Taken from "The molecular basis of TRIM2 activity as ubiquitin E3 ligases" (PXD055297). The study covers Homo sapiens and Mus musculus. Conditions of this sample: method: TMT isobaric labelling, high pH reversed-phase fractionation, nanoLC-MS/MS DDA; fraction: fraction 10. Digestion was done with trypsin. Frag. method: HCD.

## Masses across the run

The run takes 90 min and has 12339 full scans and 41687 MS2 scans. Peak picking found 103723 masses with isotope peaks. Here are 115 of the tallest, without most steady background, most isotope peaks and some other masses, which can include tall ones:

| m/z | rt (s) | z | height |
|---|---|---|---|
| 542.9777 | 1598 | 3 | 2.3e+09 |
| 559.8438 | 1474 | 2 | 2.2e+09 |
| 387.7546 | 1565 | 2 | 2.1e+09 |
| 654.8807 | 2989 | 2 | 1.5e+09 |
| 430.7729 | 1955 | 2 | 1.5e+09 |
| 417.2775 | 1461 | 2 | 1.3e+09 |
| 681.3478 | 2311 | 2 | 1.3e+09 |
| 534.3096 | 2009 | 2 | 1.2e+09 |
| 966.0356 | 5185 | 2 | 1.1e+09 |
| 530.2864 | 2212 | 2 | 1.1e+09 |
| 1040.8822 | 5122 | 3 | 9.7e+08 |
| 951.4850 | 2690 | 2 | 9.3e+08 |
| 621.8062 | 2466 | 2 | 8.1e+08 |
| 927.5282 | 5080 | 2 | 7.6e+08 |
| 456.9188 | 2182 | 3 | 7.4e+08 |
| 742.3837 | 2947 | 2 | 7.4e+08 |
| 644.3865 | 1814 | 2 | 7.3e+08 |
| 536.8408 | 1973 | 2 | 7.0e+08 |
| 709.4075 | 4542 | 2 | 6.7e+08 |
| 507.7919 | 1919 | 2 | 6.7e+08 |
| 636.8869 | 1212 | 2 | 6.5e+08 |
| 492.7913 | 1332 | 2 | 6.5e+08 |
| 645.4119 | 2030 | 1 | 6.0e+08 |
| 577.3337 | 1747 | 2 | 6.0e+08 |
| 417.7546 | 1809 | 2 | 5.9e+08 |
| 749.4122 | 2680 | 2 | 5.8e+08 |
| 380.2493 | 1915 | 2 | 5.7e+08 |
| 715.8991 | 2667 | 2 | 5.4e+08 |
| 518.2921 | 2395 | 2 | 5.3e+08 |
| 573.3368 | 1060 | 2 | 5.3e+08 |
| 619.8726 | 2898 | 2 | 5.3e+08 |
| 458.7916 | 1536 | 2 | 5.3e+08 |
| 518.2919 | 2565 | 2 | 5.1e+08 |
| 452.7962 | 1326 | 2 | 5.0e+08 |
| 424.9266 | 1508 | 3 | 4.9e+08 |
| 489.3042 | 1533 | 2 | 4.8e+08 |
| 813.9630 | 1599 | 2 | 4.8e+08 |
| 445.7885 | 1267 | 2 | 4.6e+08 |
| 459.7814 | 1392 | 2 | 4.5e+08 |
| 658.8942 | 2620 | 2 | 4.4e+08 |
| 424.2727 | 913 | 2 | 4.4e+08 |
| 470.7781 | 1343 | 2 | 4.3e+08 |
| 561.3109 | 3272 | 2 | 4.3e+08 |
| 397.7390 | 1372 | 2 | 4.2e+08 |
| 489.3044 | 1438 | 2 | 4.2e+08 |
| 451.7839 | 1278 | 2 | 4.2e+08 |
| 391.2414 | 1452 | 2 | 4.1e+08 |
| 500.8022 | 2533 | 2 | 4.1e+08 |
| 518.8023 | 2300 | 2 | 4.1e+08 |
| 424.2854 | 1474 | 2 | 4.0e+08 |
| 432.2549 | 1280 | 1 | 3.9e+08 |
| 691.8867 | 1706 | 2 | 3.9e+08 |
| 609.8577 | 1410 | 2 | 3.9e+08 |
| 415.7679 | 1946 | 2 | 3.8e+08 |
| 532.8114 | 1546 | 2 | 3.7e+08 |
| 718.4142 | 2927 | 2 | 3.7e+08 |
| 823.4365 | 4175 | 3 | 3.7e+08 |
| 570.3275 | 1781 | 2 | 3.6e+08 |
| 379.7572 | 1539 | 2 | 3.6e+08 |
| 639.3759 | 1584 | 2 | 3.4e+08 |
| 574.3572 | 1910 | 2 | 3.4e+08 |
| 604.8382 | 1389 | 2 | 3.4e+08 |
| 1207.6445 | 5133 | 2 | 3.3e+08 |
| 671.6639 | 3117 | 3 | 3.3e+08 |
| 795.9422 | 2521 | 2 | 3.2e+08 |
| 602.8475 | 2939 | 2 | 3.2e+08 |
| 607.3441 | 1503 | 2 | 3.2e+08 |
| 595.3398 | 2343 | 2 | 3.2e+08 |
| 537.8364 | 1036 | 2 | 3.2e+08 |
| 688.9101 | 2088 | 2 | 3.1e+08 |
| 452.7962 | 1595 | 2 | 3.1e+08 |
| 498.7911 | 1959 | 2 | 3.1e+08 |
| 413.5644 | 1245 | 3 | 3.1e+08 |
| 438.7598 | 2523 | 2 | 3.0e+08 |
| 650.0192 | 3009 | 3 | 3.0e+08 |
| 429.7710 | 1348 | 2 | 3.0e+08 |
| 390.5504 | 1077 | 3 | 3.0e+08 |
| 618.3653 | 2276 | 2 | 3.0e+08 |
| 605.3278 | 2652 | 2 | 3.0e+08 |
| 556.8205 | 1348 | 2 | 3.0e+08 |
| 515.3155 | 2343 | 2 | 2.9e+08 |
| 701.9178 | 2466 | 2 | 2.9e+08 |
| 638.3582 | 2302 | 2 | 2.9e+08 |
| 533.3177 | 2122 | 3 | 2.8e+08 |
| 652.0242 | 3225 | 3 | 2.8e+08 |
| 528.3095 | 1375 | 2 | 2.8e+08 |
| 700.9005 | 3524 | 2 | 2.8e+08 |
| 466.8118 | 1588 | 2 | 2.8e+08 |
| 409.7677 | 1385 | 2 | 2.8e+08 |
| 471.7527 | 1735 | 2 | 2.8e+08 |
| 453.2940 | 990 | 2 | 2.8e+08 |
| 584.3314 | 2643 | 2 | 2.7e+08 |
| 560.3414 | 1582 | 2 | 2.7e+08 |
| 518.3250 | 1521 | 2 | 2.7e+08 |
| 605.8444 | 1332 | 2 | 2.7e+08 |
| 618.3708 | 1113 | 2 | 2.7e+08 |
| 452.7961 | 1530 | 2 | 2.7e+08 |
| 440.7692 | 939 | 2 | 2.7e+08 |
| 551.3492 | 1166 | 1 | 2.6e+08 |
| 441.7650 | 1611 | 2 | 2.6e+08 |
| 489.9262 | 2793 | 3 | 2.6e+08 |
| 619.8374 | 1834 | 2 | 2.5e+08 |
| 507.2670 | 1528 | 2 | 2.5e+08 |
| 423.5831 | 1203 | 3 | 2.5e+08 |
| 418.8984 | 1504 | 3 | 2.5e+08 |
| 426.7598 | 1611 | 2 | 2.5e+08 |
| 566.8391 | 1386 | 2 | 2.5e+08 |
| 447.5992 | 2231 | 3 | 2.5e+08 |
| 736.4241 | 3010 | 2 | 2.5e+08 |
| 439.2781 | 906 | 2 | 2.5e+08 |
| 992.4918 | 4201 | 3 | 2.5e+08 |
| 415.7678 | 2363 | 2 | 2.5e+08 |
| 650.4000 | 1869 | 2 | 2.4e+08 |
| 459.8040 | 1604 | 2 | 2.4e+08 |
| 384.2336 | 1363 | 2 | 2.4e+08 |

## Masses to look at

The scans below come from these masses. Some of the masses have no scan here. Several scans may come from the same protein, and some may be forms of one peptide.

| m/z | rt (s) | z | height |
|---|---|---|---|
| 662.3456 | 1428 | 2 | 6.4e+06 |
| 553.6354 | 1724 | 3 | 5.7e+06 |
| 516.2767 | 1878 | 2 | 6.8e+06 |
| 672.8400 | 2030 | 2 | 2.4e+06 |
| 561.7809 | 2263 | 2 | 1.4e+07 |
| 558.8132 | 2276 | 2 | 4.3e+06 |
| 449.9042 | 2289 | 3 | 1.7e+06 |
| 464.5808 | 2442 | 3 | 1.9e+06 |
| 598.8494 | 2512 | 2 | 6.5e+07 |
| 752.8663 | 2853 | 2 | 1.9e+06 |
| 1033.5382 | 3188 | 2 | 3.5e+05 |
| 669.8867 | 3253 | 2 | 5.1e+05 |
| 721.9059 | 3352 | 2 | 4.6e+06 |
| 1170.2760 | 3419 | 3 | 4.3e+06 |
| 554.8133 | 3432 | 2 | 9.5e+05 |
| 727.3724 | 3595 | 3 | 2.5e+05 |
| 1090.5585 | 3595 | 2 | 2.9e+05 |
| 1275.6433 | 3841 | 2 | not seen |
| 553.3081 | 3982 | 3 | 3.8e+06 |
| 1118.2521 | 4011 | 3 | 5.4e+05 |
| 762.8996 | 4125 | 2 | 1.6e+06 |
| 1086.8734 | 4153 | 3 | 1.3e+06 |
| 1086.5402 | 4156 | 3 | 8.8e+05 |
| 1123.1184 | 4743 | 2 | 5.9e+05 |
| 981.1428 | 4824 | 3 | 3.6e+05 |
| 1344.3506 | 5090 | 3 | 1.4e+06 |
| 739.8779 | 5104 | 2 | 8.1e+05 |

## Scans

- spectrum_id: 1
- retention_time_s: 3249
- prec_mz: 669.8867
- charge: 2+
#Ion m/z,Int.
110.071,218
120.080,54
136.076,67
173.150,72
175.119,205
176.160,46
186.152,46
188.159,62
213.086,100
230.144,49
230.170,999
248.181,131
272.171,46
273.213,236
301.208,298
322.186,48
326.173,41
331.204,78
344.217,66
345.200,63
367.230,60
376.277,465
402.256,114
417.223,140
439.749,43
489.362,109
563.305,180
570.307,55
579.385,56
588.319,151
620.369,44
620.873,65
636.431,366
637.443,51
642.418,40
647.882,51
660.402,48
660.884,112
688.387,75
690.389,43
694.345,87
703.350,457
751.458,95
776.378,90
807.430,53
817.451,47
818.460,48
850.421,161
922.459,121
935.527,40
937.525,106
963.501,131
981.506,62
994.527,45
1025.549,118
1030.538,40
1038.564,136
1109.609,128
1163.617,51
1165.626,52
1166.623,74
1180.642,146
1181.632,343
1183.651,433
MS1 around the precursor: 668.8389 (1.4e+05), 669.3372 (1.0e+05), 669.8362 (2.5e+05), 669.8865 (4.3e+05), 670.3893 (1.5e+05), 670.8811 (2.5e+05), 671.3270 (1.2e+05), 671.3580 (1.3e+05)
Suggested sequence: (+229.16)-ATGEDFLK(+229.16) - 0.99
Source protein: Epithelial splicing regulatory protein 1 (Esrp1, Q3US41)
Assigned peaks: {"Imm-F": 120.08, "whole tag": 230.17, "a1": 273.21, "b1": 301.21, "y4-H2O++": 367.23, "y1": 376.28, "b2": 402.26, "y2": 489.36, "b4-H2O": 570.31, "b4": 588.32, "y3": 636.43, "p-H2O++": 660.88, "b5": 703.35, "y4": 751.46, "b6": 850.42, "y6": 937.53, "b7": 963.50, "y7": 1038.56}

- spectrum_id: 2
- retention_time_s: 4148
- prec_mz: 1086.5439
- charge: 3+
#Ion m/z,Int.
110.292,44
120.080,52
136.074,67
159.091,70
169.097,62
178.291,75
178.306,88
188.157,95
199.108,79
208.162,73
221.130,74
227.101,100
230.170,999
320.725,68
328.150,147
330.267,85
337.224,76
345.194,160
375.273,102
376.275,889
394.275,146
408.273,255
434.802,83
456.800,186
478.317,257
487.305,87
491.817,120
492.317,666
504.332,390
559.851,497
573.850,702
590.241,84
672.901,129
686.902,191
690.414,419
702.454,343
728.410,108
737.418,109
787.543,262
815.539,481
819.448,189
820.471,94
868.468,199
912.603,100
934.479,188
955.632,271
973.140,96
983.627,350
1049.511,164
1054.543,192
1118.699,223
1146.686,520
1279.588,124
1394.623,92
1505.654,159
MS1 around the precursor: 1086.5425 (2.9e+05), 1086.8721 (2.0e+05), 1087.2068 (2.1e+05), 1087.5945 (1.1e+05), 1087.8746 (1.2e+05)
Suggested sequence: (+229.16)-DK(+229.16)LPAYPETFDQDTEDDEWQK(+229.16) - 0.99
Source protein: Leucine-rich repeat-containing protein 17 (Lrrc17, Q9CXD9)
Assigned peaks: {"Imm-F": 120.08, "Imm-Y": 136.07, "Imm-W": 159.09, "internal PA": 169.10, "internal PE-CO": 199.11, "internal PE": 227.10, "whole tag": 230.17, "internal PET": 328.15, "b1": 345.19, "y1": 376.28, "b3++": 408.27, "b4++": 456.80, "y2-NH3": 487.31, "b5++": 492.32, "y2": 504.33, "b6++": 573.85, "internal PETFD": 590.24, "b8++": 686.90, "y3": 690.41, "b2": 702.45, "b9-H2O++": 728.41, "b9++": 737.42, "a3": 787.54, "b3": 815.54, "y4": 819.45, "b11++": 868.47, "b4": 912.60, "y5": 934.48, "a5": 955.63, "b5": 983.63, "y6": 1049.51, "a6": 1118.70, "b6": 1146.69, "y8": 1279.59, "y9": 1394.62, "y10-NH3": 1505.65}

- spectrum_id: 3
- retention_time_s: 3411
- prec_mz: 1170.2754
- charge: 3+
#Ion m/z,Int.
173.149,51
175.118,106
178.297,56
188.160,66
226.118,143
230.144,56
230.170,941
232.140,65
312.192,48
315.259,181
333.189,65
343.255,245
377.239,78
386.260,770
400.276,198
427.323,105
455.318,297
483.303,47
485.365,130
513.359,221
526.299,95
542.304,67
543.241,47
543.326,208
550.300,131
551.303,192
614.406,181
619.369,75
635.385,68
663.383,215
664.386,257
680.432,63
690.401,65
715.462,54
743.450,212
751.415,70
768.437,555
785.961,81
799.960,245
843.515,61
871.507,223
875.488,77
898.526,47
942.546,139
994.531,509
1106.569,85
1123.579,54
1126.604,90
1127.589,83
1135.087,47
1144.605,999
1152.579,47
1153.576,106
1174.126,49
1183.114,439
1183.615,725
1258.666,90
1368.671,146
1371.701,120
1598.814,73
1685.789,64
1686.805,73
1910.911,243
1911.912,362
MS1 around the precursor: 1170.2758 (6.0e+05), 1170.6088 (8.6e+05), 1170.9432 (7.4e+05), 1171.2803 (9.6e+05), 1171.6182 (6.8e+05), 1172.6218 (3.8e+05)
Suggested sequence: (+229.16)-LGLTEQASDPK(+229.16)PGASTEGSTEPEPQPLTGR - 0.99
Source protein: Telomeric repeat-binding factor 2-interacting protein 1 (Terf2ip, Q91VL8)
Assigned peaks: {"y1": 175.12, "internal PQ": 226.12, "whole tag": 230.17, "y2": 232.14, "internal PLT": 312.19, "a1": 315.26, "y3": 333.19, "b1": 343.26, "b2": 400.28, "internal PK(+229.16)-CO": 427.32, "internal PK(+229.16)": 455.32, "a3": 485.37, "b3": 513.36, "y5-NH3": 526.30, "internal PGASTE": 543.24, "y5": 543.33, "b4": 614.41, "internal PK(+229.16)PGA": 680.43, "b5": 743.45, "y7-NH3": 751.42, "y7": 768.44, "b11++": 799.96, "a6": 843.52, "b6": 871.51, "b7": 942.55, "y9": 994.53, "y10": 1123.58, "b9-H2O": 1126.60, "b9-NH3": 1127.59, "b9": 1144.61, "y21++": 1183.11, "y21++ M+1": 1183.62, "y13": 1368.67, "y16": 1685.79, "y16 M+1": 1686.81, "y19": 1910.91, "y19 M+1": 1911.91}

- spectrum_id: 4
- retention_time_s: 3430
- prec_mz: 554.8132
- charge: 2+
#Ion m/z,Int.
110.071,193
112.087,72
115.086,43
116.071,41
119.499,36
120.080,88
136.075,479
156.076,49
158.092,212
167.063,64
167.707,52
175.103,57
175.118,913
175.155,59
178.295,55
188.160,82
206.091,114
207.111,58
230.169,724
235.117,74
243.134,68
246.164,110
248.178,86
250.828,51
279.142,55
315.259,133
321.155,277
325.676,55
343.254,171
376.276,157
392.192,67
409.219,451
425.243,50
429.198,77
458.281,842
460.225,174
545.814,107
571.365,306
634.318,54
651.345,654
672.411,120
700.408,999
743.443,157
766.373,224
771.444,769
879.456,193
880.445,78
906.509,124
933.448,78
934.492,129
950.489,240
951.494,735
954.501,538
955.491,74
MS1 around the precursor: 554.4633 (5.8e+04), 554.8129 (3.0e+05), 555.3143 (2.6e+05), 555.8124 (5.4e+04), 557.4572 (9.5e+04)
Suggested sequence: (+229.16)-LDLEAYR - 0.95
Source protein: Telomeric repeat-binding factor 2-interacting protein 1 (Terf2ip, Q91VL8)
Assigned peaks: {"Imm-R-NH3": 112.09, "Imm-Y": 136.08, "y1-NH3": 158.09, "y1": 175.12, "whole tag": 230.17, "internal LE": 243.13, "a1": 315.26, "y2-NH3": 321.16, "b1": 343.25, "y3-NH3": 392.19, "y3": 409.22, "internal DLEA": 429.20, "b2": 458.28, "b3": 571.37, "y5-NH3": 634.32, "y5": 651.35, "a4": 672.41, "b4": 700.41, "y6": 766.37, "b5": 771.44}

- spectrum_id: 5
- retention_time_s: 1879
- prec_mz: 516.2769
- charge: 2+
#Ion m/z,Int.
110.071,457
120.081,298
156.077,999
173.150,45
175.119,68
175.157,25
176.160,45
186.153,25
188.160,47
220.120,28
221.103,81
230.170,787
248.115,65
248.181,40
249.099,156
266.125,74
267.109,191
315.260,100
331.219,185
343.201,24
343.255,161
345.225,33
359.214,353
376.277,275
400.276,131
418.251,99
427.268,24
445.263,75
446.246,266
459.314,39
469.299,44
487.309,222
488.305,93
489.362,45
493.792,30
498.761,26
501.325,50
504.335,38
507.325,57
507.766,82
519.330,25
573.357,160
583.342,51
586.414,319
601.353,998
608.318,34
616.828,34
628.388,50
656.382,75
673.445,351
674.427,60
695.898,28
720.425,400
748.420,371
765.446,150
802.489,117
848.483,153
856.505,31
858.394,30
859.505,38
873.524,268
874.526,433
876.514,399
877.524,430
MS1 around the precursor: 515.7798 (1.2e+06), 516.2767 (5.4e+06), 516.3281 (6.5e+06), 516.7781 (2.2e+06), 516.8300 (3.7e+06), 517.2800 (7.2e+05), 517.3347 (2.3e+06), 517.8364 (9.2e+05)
Suggested sequence: (+229.16)-IGSNFQH - 0.98
Source protein: Sodium/hydrogen exchanger 6 (Slc9a6, A1L3P4)
Assigned peaks: {"Imm-H": 110.07, "Imm-F": 120.08, "y1": 156.08, "whole tag": 230.17, "y2-H2O": 266.13, "y2-NH3": 267.11, "a1": 315.26, "b1": 343.26, "b2": 400.28, "a3": 459.31, "b3-H2O": 469.30, "b3": 487.31, "p-NH3++": 507.77, "a4": 573.36, "b4-H2O": 583.34, "b4": 601.35, "a5": 720.43, "b5": 748.42}

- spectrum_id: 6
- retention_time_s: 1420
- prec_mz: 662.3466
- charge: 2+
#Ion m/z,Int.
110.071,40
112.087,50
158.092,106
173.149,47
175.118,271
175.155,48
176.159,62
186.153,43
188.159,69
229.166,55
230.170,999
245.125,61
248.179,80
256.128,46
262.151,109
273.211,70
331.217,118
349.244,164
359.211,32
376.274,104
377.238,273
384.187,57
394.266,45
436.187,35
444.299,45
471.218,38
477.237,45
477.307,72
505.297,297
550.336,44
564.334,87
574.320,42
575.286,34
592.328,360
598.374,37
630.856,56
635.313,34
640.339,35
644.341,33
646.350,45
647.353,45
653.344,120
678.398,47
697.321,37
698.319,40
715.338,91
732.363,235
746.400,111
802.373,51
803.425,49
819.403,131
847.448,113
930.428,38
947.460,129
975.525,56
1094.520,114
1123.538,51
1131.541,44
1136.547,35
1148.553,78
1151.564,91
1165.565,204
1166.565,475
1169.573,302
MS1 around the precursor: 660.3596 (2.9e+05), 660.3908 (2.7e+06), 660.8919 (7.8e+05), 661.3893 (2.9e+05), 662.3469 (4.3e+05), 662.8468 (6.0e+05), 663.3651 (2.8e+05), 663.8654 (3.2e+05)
Suggested sequence: (+229.16)-FQSPGTQSSR - 0.99
Source protein: Aldehyde dehydrogenase family 16 member A1 (Aldh16a1, Q571I9)
Assigned peaks: {"Imm-R-NH3": 112.09, "y1-NH3": 158.09, "y1": 175.12, "whole tag": 230.17, "y2-NH3": 245.13, "internal PGT": 256.13, "y2": 262.15, "a1": 349.24, "b1": 377.24, "internal PGTQ": 384.19, "internal PGTQS": 471.22, "y4": 477.24, "a2": 477.31, "b2": 505.30, "a3": 564.33, "b3-H2O": 574.32, "b3": 592.33, "y6": 635.31, "p-H2O++": 653.34, "y7-NH3": 715.34, "y7": 732.36, "b5": 746.40, "y8-NH3": 802.37, "y8": 819.40, "b6": 847.45, "y9-NH3": 930.43, "y9": 947.46, "b7": 975.53, "b9-H2O": 1131.54}

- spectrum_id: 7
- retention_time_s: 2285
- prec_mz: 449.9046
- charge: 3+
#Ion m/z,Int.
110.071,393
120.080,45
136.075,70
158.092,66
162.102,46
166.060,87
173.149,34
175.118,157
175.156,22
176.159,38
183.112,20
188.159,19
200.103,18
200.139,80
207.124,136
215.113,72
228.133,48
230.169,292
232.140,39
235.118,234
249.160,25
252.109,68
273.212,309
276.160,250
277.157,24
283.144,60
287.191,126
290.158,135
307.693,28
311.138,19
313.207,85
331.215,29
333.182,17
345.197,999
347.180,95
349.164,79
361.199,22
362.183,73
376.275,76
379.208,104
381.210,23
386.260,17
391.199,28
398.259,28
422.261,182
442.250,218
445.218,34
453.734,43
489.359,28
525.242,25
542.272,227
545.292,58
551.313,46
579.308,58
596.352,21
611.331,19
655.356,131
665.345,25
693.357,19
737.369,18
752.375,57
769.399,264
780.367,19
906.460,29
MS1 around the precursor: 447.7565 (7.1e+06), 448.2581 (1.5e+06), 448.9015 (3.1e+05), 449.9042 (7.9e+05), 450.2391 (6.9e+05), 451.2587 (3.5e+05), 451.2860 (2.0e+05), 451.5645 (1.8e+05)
Suggested sequence: (+229.16)-DPHNIYFGR - 0.99
Source protein: tRNA (guanine(10)-N(2))-methyltransferase TRMT11 (Trmt11, Q9CWH5)
Assigned peaks: {"Imm-H": 110.07, "Imm-F": 120.08, "Imm-Y": 136.08, "y1-NH3": 158.09, "y1": 175.12, "internal NI-CO": 200.14, "internal PH-CO": 207.12, "y2-NH3": 215.11, "internal NI": 228.13, "whole tag": 230.17, "y2": 232.14, "internal PH": 235.12, "internal IY-CO": 249.16, "internal HN": 252.11, "internal IY": 277.16, "internal YF-CO": 283.14, "b3++": 290.16, "internal YF": 311.14, "b1": 345.20, "b4++": 347.18, "internal PHN": 349.16, "y3-H2O": 361.20, "y3-NH3": 362.18, "y3": 379.21, "internal NIY": 391.20, "b2": 442.25, "y7-NH3++": 445.22, "y7++": 453.73, "y4-NH3": 525.24, "y4": 542.27, "a3": 551.31, "b3": 579.31, "y5": 655.36, "b4": 693.36, "y6-NH3": 752.38, "y6": 769.40, "y7": 906.46}

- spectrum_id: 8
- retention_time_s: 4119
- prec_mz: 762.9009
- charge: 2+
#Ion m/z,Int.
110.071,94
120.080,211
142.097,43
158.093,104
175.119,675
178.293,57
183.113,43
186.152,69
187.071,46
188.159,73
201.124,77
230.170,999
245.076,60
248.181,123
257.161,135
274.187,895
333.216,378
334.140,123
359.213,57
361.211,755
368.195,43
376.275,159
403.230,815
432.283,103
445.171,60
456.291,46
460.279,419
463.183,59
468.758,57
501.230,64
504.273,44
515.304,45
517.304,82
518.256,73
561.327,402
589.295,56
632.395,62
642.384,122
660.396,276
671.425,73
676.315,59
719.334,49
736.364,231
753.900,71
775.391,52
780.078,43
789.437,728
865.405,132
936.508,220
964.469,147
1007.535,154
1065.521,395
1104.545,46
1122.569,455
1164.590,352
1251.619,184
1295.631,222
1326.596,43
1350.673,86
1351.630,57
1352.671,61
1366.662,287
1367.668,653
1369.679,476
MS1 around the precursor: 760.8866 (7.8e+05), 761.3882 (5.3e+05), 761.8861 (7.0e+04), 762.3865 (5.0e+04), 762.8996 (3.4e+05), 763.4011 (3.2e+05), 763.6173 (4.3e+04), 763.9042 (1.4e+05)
Suggested sequence: (+229.16)-MVTVEFADEVR - 0.99
Source protein: Fermitin family homolog 2 (Fermt2, Q8CIB5)
Assigned peaks: {"Imm-F": 120.08, "y1-NH3": 158.09, "y1": 175.12, "internal VT-H2O": 183.11, "internal AD": 187.07, "internal VT": 201.12, "whole tag": 230.17, "internal DE": 245.08, "y2-NH3": 257.16, "y2": 274.19, "a1": 333.22, "internal FAD": 334.14, "b1": 361.21, "y3": 403.23, "a2": 432.28, "b2": 460.28, "internal EFAD": 463.18, "y4-NH3": 501.23, "y4": 518.26, "b3": 561.33, "y5": 589.30, "b4-H2O": 642.38, "b4": 660.40, "y6-NH3": 719.33, "y6": 736.36, "p-H2O++": 753.90, "b5": 789.44, "y7": 865.41, "b6": 936.51, "y8": 964.47, "b7": 1007.54, "y9": 1065.52, "b8": 1122.57, "y10": 1164.59, "b9": 1251.62, "b10": 1350.67}

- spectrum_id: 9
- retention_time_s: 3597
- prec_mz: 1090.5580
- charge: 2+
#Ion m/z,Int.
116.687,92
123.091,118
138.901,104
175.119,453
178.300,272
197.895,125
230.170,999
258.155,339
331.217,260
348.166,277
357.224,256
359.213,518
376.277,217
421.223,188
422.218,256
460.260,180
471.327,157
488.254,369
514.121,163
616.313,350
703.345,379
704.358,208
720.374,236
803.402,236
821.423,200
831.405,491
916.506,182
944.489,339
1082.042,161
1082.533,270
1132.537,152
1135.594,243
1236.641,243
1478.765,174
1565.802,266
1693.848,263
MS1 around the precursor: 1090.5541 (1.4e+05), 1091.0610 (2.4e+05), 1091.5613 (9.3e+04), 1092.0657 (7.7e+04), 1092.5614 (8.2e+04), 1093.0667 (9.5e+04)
Suggested sequence: (+229.16)-EEQSQITSQVTGQIGW(+3.99)R - 0.90
Source protein: AP-2 complex subunit mu (Ap2m1, P84091)
Assigned peaks: {"y1": 175.12, "whole tag": 230.17, "a1": 331.22, "y2-NH3": 348.17, "b1": 359.21, "y3": 422.22, "a2": 460.26, "b2": 488.25, "b3": 616.31, "b4": 703.35, "y6": 720.37, "y7": 821.42, "b5": 831.41, "b6": 944.49, "p-NH3++": 1082.04, "y10": 1135.59, "y11": 1236.64}

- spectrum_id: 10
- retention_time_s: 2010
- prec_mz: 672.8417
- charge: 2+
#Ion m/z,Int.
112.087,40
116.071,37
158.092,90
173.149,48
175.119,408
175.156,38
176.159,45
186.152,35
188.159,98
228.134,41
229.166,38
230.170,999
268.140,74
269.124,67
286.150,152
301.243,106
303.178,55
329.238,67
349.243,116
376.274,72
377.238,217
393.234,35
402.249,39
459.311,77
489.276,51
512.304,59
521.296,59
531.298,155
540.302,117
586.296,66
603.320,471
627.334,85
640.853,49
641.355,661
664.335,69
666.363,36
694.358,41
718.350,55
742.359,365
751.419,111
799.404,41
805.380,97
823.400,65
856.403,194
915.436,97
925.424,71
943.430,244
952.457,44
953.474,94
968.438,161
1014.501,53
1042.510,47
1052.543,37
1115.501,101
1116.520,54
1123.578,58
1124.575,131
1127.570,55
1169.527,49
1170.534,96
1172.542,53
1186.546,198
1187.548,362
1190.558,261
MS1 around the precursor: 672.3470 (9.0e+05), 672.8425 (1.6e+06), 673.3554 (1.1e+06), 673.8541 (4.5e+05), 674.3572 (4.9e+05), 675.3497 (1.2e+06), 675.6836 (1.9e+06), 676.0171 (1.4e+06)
Suggested sequence: (+229.16)-FYSDNSVQR - 0.99
Source protein: Bone morphogenetic protein 1 (Bmp1, P98063)
Assigned peaks: {"Imm-R-NH3": 112.09, "y1-NH3": 158.09, "y1": 175.12, "whole tag": 230.17, "y2-NH3": 286.15, "y2": 303.18, "a1": 349.24, "b1": 377.24, "y3": 402.25, "y4": 489.28, "a2": 512.30, "b2": 540.30, "y5-NH3": 586.30, "y5": 603.32, "b3": 627.33, "p-NH3++": 664.34, "y6": 718.35, "b4": 742.36, "y7": 805.38, "b5": 856.40, "a6": 915.44, "b6-H2O": 925.42, "b6": 943.43, "y8": 968.44, "b7": 1042.51}

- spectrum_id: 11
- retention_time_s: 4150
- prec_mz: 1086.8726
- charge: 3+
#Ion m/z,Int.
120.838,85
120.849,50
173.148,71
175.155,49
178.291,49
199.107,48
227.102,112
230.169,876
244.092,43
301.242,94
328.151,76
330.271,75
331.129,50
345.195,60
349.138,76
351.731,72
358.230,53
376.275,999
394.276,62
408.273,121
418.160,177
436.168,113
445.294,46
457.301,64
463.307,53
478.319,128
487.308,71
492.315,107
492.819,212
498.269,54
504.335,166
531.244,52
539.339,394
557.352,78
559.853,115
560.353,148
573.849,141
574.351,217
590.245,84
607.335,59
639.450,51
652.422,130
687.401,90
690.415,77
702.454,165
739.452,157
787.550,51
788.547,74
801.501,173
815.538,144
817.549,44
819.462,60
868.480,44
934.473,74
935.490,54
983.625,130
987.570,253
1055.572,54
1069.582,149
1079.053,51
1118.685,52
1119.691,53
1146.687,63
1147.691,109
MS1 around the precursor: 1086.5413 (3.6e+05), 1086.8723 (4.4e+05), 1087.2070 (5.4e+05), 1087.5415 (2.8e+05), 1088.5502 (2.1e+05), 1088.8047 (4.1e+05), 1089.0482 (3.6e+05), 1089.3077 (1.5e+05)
Suggested sequence: (+229.16)-DK(+229.16)LPAYPETFDQDTEDDEWQK(+229.16) at M+1 - 0.95
Source protein: Leucine-rich repeat-containing protein 17 (Lrrc17, Q9CXD9)
Assigned peaks: {"whole tag": 230.17, "internal PET": 328.15, "b1": 345.20, "b2++": 351.73, "y1": 376.28, "b3++": 408.27, "y2-NH3": 487.31, "b5++": 492.32, "b5++ M+1": 492.82, "y2": 504.34, "b6++": 573.85, "b6++ M+1": 574.35, "internal PETFD": 590.25, "y3": 690.42, "b2": 702.45, "a3": 787.55, "a3 M+1": 788.55, "b3": 815.54, "y4": 819.46, "b11++": 868.48, "y5": 934.47, "b5": 983.63, "b6": 1146.69, "b6 M+1": 1147.69}

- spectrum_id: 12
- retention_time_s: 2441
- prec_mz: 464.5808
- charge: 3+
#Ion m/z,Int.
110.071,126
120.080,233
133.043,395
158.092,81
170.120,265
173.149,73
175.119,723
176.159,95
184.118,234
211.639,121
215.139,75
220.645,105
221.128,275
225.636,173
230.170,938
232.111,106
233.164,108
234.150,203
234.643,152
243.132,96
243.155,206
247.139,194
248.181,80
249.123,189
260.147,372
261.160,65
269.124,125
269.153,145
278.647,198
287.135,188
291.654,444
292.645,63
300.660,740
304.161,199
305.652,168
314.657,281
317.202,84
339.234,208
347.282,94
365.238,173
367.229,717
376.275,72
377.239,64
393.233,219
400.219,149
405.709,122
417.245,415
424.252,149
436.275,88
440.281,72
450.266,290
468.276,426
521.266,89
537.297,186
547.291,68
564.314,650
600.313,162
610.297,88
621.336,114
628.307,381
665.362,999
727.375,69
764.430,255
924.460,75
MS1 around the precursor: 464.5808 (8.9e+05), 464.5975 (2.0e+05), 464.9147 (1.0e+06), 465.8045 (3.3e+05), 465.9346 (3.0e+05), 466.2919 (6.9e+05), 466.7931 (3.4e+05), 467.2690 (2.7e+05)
Suggested sequence: (+229.16)-HTC(+57.02)VTFLER - 0.75; alternatively (+229.16)-HTC(+57.02)VTFIER - 0.20
The I/L forms fit the peaks equally well.
Source protein: Bone morphogenetic protein 1 (Bmp1, P98063) (or a close relative)
Assigned peaks for the leading candidate: {"Imm-H": 110.07, "Imm-F": 120.08, "Imm-C(cam)": 133.04, "y1-NH3": 158.09, "y1": 175.12, "b1++": 184.12, "internal LE-CO": 215.14, "internal TF-CO": 221.13, "b2-H2O++": 225.64, "whole tag": 230.17, "internal FL-CO": 233.16, "b2++": 234.64, "internal LE": 243.13, "internal TF": 249.12, "internal FL": 261.16, "y2-NH3": 287.14, "y2": 304.16, "b3-H2O++": 305.65, "b3++": 314.66, "a1": 339.23, "b1": 367.23, "y3-NH3": 400.22, "b5-H2O++": 405.71, "y3": 417.25, "a2": 440.28, "b2-H2O": 450.27, "b2": 468.28, "y4-NH3": 547.29, "y4": 564.31, "a3": 600.31, "b3-H2O": 610.30, "b3": 628.31, "y5": 665.36, "b4": 727.38, "y6": 764.43, "y7": 924.46}

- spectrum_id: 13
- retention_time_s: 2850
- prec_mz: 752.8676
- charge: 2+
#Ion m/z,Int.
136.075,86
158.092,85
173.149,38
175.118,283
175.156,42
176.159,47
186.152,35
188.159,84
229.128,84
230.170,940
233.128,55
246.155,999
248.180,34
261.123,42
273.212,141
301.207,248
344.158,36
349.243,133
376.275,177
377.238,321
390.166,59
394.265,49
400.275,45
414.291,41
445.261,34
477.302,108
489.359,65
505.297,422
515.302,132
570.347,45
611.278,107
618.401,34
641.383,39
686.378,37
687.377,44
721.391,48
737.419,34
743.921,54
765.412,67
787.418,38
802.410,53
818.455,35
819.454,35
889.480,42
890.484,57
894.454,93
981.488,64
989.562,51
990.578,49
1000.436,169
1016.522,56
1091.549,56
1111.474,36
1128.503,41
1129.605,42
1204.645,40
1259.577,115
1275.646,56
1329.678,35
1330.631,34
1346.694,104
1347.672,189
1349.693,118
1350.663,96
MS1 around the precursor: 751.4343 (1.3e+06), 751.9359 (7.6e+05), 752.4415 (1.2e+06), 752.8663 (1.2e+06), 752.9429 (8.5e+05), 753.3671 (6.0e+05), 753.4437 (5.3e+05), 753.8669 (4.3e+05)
Suggested sequence: (+229.16)-FQPYESYDAR - 0.99
Source protein: A-kinase anchor protein 8 (Akap8, Q9DBR0)
Assigned peaks: {"Imm-Y": 136.08, "y1-NH3": 158.09, "y1": 175.12, "y2-NH3": 229.13, "whole tag": 230.17, "internal PY-CO": 233.13, "y2": 246.16, "internal PY": 261.12, "y3-NH3": 344.16, "a1": 349.24, "b1": 377.24, "internal PYE": 390.17, "a2": 477.30, "b2": 505.30, "y5": 611.28, "a4": 737.42, "b4": 765.41, "b5": 894.45, "b6": 981.49, "y8": 1000.44, "y9-NH3": 1111.47, "y9": 1128.50, "b8": 1259.58}

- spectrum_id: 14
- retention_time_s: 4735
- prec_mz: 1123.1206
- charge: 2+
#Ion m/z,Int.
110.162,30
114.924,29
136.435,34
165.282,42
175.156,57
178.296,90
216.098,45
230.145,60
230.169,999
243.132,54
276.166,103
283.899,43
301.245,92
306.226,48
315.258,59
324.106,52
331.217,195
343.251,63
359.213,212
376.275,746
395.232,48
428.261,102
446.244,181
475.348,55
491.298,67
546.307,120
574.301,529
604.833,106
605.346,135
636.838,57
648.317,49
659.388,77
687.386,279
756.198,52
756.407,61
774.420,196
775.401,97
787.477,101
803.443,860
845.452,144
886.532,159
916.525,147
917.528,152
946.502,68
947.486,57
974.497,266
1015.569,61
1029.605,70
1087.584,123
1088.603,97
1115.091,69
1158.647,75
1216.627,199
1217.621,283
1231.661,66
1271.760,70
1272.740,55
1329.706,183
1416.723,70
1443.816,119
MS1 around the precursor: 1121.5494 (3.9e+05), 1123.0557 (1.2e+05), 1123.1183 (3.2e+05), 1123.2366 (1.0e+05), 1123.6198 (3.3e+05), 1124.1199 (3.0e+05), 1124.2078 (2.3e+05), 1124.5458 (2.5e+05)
Suggested sequence: (+229.16)-ESQISAEIELLPTNDK(+229.16) - 0.99
Source protein: AP-2 complex subunit mu (Ap2m1, P84091)
Assigned peaks: {"internal SQ": 216.10, "whole tag": 230.17, "internal EI": 243.13, "a1": 331.22, "b1": 359.21, "y1": 376.28, "b2": 446.24, "y2": 491.30, "a3": 546.31, "b3": 574.30, "y3": 605.35, "a4": 659.39, "b4": 687.39, "b5-H2O": 756.41, "b5": 774.42, "y5": 803.44, "b6": 845.45, "y6": 916.53, "y6 M+1": 917.53, "a7": 946.50, "b7": 974.50, "y7": 1029.61, "b8": 1087.58, "y8": 1158.65, "b9": 1216.63, "b9 M+1": 1217.62, "b10": 1329.71}

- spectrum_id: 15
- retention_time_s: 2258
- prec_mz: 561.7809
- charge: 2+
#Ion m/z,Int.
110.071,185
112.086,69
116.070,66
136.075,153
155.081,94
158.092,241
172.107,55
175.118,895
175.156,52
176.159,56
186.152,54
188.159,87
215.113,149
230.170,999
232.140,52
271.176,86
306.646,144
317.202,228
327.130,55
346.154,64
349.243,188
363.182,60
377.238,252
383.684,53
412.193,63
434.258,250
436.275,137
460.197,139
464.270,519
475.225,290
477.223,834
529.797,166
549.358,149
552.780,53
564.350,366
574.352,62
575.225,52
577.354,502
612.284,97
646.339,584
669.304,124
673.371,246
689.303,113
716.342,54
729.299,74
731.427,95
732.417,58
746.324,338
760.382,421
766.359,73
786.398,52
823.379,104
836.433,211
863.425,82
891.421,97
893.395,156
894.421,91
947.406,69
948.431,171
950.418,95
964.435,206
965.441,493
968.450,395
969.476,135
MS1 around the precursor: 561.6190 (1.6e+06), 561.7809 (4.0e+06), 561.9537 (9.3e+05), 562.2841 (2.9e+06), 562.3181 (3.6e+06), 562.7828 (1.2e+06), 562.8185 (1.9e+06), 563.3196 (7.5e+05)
Suggested sequence: (+229.16)-FGPDNMGR - 0.99
Source protein: A-kinase anchor protein 8 (Akap8, Q9DBR0)
Assigned peaks: {"Imm-R-NH3": 112.09, "internal GP": 155.08, "y1-NH3": 158.09, "y1": 175.12, "y2-NH3": 215.11, "whole tag": 230.17, "y2": 232.14, "internal PDN": 327.13, "y3-NH3": 346.15, "a1": 349.24, "y3": 363.18, "b1": 377.24, "b2": 434.26, "y4-NH3": 460.20, "y4": 477.22, "p-H2O++": 552.78, "y5-NH3": 575.23, "b4": 646.34, "y6": 689.30, "y7-NH3": 729.30, "y7": 746.32, "b5": 760.38, "a6": 863.43, "b6": 891.42}

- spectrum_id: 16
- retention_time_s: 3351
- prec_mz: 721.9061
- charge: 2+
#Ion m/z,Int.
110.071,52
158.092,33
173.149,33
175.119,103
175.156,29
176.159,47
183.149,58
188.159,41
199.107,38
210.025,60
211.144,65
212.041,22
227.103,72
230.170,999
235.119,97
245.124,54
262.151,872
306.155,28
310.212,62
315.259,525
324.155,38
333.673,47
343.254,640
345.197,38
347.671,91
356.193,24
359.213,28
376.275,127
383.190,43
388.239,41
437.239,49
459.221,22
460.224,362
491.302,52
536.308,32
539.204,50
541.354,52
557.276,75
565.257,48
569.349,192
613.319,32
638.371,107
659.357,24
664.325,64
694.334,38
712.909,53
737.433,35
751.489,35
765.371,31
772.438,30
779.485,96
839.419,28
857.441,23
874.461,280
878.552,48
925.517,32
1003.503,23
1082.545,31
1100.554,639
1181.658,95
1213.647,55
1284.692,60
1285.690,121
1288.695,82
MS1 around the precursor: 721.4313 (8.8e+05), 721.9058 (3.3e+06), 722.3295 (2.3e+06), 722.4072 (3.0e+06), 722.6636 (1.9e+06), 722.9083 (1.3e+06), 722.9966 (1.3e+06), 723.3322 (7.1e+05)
Suggested sequence: (+229.16)-LPEPIVSTDSR - 0.75; alternatively (+229.16)-IPEPLVSTDSR - 0.20
The I/L forms fit the peaks equally well.
Source protein: Bone morphogenetic protein 1 (Bmp1, P98063) (or a close relative)
Assigned peaks for the leading candidate: {"y1-NH3": 158.09, "y1": 175.12, "internal PI-CO": 183.15, "internal PE-CO": 199.11, "internal PI": 211.14, "internal PE": 227.10, "whole tag": 230.17, "y2-NH3": 245.12, "y2": 262.15, "internal PIV": 310.21, "a1": 315.26, "y6-NH3++": 324.16, "b1": 343.25, "internal PEPI": 437.24, "internal PEPIV": 536.31, "a3": 541.35, "y5": 565.26, "b3": 569.35, "internal PIVSTD": 613.32, "y6": 664.33, "a5": 751.49, "b5": 779.49, "y8-NH3": 857.44, "y8": 874.46, "b6": 878.55, "y9": 1003.50, "y10-H2O": 1082.55, "y10": 1100.55, "b9": 1181.66}

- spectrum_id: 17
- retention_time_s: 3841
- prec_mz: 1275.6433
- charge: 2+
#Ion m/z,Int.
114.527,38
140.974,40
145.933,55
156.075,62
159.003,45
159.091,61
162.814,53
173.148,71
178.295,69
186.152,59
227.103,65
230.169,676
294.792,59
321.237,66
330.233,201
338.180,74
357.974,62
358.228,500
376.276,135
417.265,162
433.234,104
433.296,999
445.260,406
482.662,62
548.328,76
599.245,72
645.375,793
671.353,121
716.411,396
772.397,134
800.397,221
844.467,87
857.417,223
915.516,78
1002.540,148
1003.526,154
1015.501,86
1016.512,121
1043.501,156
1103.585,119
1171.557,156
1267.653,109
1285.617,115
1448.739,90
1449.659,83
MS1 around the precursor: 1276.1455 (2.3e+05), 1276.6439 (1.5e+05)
Suggested sequence: (+229.16)-QSPEEGWQLYTSAQAPDGK(+229.16) - 0.99
Source protein: Noelin-2 (Olfm2, Q8BM13)
Assigned peaks: {"Imm-W": 159.09, "internal PE": 227.10, "whole tag": 230.17, "a1": 330.23, "b1": 358.23, "y1": 376.28, "a2": 417.27, "y2": 433.30, "b2": 445.26, "y3": 548.33, "internal PEEGW": 599.25, "y4": 645.38, "b4": 671.35, "y5": 716.41, "a5": 772.40, "b5": 800.40, "y6": 844.47, "b6": 857.42, "y7": 915.52, "y8": 1002.54, "a7": 1015.50, "b7": 1043.50, "y9": 1103.59, "b8": 1171.56}

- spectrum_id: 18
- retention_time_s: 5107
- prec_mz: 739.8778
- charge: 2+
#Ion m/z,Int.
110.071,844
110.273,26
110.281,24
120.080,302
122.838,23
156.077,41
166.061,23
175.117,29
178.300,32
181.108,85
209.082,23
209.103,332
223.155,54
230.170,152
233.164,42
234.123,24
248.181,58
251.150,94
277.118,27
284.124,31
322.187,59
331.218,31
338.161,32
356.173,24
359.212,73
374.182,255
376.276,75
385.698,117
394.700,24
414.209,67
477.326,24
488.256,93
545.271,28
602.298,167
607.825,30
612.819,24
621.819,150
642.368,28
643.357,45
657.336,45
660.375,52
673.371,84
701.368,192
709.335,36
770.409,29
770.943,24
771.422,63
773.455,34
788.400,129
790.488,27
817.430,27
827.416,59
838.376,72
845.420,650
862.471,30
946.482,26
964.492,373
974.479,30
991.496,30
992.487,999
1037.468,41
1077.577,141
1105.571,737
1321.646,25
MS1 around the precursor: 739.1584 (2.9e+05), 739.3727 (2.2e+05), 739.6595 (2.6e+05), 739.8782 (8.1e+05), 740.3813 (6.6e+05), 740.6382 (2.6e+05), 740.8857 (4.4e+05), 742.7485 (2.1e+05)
Suggested sequence: (+229.16)-EEGGVSGFLHAF - 0.99
Source protein: C2 domain-containing protein 5 (C2cd5, Q7TPS5)
Assigned peaks: {"Imm-H": 110.07, "Imm-F": 120.08, "internal HA-CO": 181.11, "internal HA": 209.10, "internal LH-CO": 223.16, "whole tag": 230.17, "internal LH": 251.15, "internal LHA": 322.19, "a1": 331.22, "y3-H2O": 356.17, "b1": 359.21, "y3": 374.18, "b2": 488.26, "b3": 545.27, "b4": 602.30, "b10-H2O++": 612.82, "b10++": 621.82, "b11++": 657.34, "a5": 673.37, "b5": 701.37, "b6": 788.40, "a7": 817.43, "b7-H2O": 827.42, "b7": 845.42, "a8": 964.49, "b8-H2O": 974.48, "y10": 991.50, "b8": 992.49, "a9": 1077.58, "b9": 1105.57}

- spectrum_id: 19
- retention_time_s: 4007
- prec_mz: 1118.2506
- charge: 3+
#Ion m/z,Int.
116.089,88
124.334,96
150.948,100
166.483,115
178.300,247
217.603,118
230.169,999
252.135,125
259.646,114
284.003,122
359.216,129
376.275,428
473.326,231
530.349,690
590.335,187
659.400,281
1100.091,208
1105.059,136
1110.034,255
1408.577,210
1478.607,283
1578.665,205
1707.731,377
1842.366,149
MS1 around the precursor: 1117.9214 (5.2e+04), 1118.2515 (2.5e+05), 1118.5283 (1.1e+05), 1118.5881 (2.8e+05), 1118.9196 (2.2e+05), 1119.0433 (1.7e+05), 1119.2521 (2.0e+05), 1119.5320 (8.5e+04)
Suggested sequence: unassigned

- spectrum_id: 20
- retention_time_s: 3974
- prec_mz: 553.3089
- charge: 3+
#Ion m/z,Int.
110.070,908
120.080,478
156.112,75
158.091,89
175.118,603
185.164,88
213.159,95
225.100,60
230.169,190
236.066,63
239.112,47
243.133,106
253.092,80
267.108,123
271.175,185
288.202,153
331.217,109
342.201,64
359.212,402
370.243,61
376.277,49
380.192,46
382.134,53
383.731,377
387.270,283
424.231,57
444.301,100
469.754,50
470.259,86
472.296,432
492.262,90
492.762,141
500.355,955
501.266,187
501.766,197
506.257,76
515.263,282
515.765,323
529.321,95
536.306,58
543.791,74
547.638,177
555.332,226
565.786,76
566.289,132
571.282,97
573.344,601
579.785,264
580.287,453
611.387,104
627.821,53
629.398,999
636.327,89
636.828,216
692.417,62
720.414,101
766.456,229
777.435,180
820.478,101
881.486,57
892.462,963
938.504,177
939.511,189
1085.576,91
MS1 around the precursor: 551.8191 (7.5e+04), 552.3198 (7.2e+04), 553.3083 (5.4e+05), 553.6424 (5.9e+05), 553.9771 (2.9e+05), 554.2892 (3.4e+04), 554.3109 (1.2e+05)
Suggested sequence: (+229.16)-ELTFGDHELVIR - 0.99
Source protein: Sodium/hydrogen exchanger 6 (Slc9a6, A1L3P4)
Assigned peaks: {"Imm-H": 110.07, "Imm-F": 120.08, "y1-NH3": 158.09, "y1": 175.12, "internal LV-CO": 185.16, "internal LV": 213.16, "internal DH-CO": 225.10, "whole tag": 230.17, "internal HE-CO": 239.11, "internal EL": 243.13, "internal DH": 253.09, "internal HE": 267.11, "y2-NH3": 271.18, "y2": 288.20, "a1": 331.22, "internal ELV": 342.20, "b1": 359.21, "y3-NH3": 370.24, "internal HEL": 380.19, "internal DHE": 382.13, "y6++": 383.73, "y3": 387.27, "a2": 444.30, "y8++": 469.75, "b2": 472.30, "y4": 500.36, "b7-H2O++": 506.26, "b7++": 515.26, "b7++ M+1": 515.77, "p-NH3+++": 547.64, "b3-H2O": 555.33, "b3": 573.34, "b8++": 579.79, "y5-H2O": 611.39, "y5": 629.40, "b9++": 636.33, "a4": 692.42, "b4": 720.41, "y6": 766.46, "b5": 777.44, "y7": 881.49, "b6": 892.46, "y8": 938.50, "y8 M+1": 939.51, "y9": 1085.58}

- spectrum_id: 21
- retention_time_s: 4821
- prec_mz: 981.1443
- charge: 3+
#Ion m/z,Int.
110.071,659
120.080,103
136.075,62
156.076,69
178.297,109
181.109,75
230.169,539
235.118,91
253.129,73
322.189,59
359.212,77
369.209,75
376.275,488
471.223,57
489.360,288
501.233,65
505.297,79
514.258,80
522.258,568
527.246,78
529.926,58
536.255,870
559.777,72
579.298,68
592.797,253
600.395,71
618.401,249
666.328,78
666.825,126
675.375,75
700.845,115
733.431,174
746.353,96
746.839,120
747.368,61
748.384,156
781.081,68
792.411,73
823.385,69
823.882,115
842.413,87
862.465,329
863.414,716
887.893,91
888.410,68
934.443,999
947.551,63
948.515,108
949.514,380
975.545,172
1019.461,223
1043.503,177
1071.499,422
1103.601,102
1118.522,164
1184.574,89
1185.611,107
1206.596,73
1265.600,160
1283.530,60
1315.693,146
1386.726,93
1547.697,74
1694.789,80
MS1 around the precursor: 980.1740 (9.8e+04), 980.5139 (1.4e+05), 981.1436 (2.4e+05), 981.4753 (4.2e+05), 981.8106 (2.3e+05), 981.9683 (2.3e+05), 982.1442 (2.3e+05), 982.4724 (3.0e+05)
Suggested sequence: (+229.16)-FQQDDAHIFC(+57.02)AM(+15.99)EQIEDEIK(+229.16) - 0.99
Source protein: Threonine--tRNA ligase 1, cytoplasmic (Tars1, Q9D0R2)
Assigned peaks: {"Imm-H": 110.07, "Imm-F": 120.08, "whole tag": 230.17, "internal AHI": 322.19, "y1": 376.28, "y2": 489.36, "b2": 505.30, "b7-H2O++": 527.25, "b7++": 536.26, "b8++": 592.80, "y3-H2O": 600.40, "y3": 618.40, "b9++": 666.33, "b9++ M+1": 666.83, "y4": 733.43, "b10++": 746.35, "b4": 748.38, "y5": 862.47, "b5": 863.41, "b6": 934.44, "y6": 975.55, "a7": 1043.50, "b7": 1071.50, "y7": 1103.60, "b8": 1184.57, "y9-CH4SO": 1315.69, "y10-CH4SO": 1386.73}

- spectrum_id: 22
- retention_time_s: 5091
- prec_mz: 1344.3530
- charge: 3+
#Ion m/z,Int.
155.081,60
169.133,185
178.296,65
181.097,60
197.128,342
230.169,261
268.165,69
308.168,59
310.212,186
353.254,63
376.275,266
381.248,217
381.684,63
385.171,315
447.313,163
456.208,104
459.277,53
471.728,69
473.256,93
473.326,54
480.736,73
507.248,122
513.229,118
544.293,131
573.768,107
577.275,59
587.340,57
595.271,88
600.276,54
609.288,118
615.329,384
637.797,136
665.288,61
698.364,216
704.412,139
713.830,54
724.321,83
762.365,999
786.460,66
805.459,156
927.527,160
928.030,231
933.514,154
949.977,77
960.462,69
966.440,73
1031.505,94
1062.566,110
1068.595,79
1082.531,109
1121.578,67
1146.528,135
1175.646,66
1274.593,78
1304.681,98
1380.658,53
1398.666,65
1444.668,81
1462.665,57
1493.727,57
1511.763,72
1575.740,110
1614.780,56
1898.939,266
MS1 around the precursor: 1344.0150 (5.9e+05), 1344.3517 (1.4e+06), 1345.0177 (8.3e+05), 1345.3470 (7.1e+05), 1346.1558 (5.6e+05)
Suggested sequence: (+229.16)-NEAAM(+15.99)PTADAGSTLPVIAIPGIM(+15.99)EDELEQTGAEAK(+229.16) - 0.90
Source protein: A-kinase anchor protein 8 (Akap8, Q9DBR0)
Assigned peaks: {"internal PG": 155.08, "internal PV-CO": 169.13, "internal PV": 197.13, "whole tag": 230.17, "internal IPG": 268.17, "internal LPV": 310.21, "y1": 376.28, "internal PVIA": 381.25, "internal PTAD": 385.17, "y2": 447.31, "internal PTADA": 456.21, "b2": 473.26, "internal PTADAG": 513.23, "b3": 544.29, "b4": 615.33, "b5-CH4SO": 698.36, "y5": 704.41, "b5": 762.37, "y6": 805.46, "y7": 933.51, "b7": 960.46, "b8": 1031.51, "y8": 1062.57, "b9-CH4SO": 1082.53, "y19-H2O++": 1121.58, "b9": 1146.53, "y9": 1175.65, "b11": 1274.59, "y10": 1304.68, "b13-CH4SO": 1398.67, "b13-H2O": 1444.67, "b13": 1462.67, "b14": 1575.74}

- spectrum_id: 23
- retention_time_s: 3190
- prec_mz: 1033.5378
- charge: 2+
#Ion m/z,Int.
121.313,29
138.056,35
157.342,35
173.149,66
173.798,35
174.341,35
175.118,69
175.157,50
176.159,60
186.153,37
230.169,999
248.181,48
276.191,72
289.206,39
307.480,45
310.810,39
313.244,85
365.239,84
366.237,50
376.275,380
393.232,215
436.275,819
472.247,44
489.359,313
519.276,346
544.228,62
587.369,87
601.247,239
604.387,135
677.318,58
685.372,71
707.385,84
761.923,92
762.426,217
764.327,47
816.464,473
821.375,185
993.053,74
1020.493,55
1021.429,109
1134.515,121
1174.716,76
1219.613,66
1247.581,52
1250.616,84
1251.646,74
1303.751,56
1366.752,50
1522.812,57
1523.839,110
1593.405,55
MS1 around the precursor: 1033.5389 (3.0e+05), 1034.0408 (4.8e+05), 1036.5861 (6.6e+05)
Suggested sequence: (+229.16)-YC(+47.98)GYEK(+229.16)PDDIK(+229.16) - 0.90
Source protein: Bone morphogenetic protein 1 (Bmp1, P98063)
Assigned peaks: {"whole tag": 230.17, "a1": 365.24, "y1": 376.28, "b1": 393.23, "y2": 489.36, "b2": 544.23, "y6++": 587.37, "b3": 601.25, "y3": 604.39, "internal K(+229.16)PDD": 685.37, "y9++": 761.92, "y5": 816.46, "b6": 1250.62}

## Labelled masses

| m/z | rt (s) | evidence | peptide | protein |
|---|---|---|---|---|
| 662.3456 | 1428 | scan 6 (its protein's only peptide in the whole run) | (+229.16)-FQSPGTQSSR | Aldh16a1 (rests on one peptide) |
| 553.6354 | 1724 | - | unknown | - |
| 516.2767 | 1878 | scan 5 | (+229.16)-IGSNFQH | Slc9a6 |
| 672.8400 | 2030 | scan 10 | (+229.16)-FYSDNSVQR | Bmp1 |
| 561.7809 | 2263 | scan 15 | (+229.16)-FGPDNMGR | Akap8 |
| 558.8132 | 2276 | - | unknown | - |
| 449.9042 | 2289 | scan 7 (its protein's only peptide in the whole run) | (+229.16)-DPHNIYFGR | Trmt11 (rests on one peptide) |
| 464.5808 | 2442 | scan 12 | (+229.16)-HTC(+57.02)VTFLER (I or L uncertain) | Bmp1 (or a close relative) |
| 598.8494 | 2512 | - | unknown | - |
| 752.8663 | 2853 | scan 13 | (+229.16)-FQPYESYDAR | Akap8 |
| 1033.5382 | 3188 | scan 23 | (+229.16)-YC(+47.98)GYEK(+229.16)PDDIK(+229.16) | Bmp1 |
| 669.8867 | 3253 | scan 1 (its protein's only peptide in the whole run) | (+229.16)-ATGEDFLK(+229.16) | Esrp1 (rests on one peptide) |
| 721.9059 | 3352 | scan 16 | (+229.16)-LPEPIVSTDSR (I or L uncertain) | Bmp1 (or a close relative) |
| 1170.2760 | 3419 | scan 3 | (+229.16)-LGLTEQASDPK(+229.16)PGASTEGSTEPEPQPLTGR | Terf2ip |
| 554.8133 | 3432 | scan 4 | (+229.16)-LDLEAYR | Terf2ip |
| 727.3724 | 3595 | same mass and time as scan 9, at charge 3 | (+229.16)-EEQSQITSQVTGQIGW(+3.99)R | Ap2m1 |
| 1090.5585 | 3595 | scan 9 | (+229.16)-EEQSQITSQVTGQIGW(+3.99)R | Ap2m1 |
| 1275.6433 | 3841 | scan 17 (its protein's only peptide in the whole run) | (+229.16)-QSPEEGWQLYTSAQAPDGK(+229.16) | Olfm2 (rests on one peptide) |
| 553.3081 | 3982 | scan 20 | (+229.16)-ELTFGDHELVIR | Slc9a6 |
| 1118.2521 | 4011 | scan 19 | unknown | - |
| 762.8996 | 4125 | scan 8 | (+229.16)-MVTVEFADEVR | Fermt2 |
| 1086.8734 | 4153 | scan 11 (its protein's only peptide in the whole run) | (+229.16)-DK(+229.16)LPAYPETFDQDTEDDEWQK(+229.16) at M+1 | Lrrc17 (rests on one peptide) |
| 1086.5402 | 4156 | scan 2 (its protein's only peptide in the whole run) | (+229.16)-DK(+229.16)LPAYPETFDQDTEDDEWQK(+229.16) | Lrrc17 (rests on one peptide) |
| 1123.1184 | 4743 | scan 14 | (+229.16)-ESQISAEIELLPTNDK(+229.16) | Ap2m1 |
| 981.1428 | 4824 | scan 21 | (+229.16)-FQQDDAHIFC(+57.02)AM(+15.99)EQIEDEIK(+229.16) | Tars1 |
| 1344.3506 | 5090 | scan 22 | (+229.16)-NEAAM(+15.99)PTADAGSTLPVIAIPGIM(+15.99)EDELEQTGAEAK(+229.16) | Akap8 |
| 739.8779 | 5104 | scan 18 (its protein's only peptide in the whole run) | (+229.16)-EEGGVSGFLHAF | C2cd5 (rests on one peptide) |

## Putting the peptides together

- Scans 3 and 4: 2 peptides of Telomeric repeat-binding factor 2-interacting protein 1 (Terf2ip, Q91VL8). These scans cover residues 94-130 of its 393 residues.
- Scans 5 and 20: 2 peptides of Sodium/hydrogen exchanger 6 (Slc9a6, A1L3P4). These scans cover residues 477-483 and 665-676 of its 702 residues.
- Scans 9 and 14: 2 peptides of AP-2 complex subunit mu (Ap2m1, P84091). These scans cover residues 146-162 and 363-378 of its 435 residues.
- Scans 10, 12, 16 and 23: 4 peptides of Bone morphogenetic protein 1 (Bmp1, P98063). These scans cover residues 166-174, 406-416, 514-524 and 846-854 of its 991 residues. 2 of the peptides could also come from a close relative.
- Scans 13, 15 and 22: 3 peptides of A-kinase anchor protein 8 (Akap8, Q9DBR0). These scans cover residues 128-137, 293-300 and 648-682 of its 687 residues.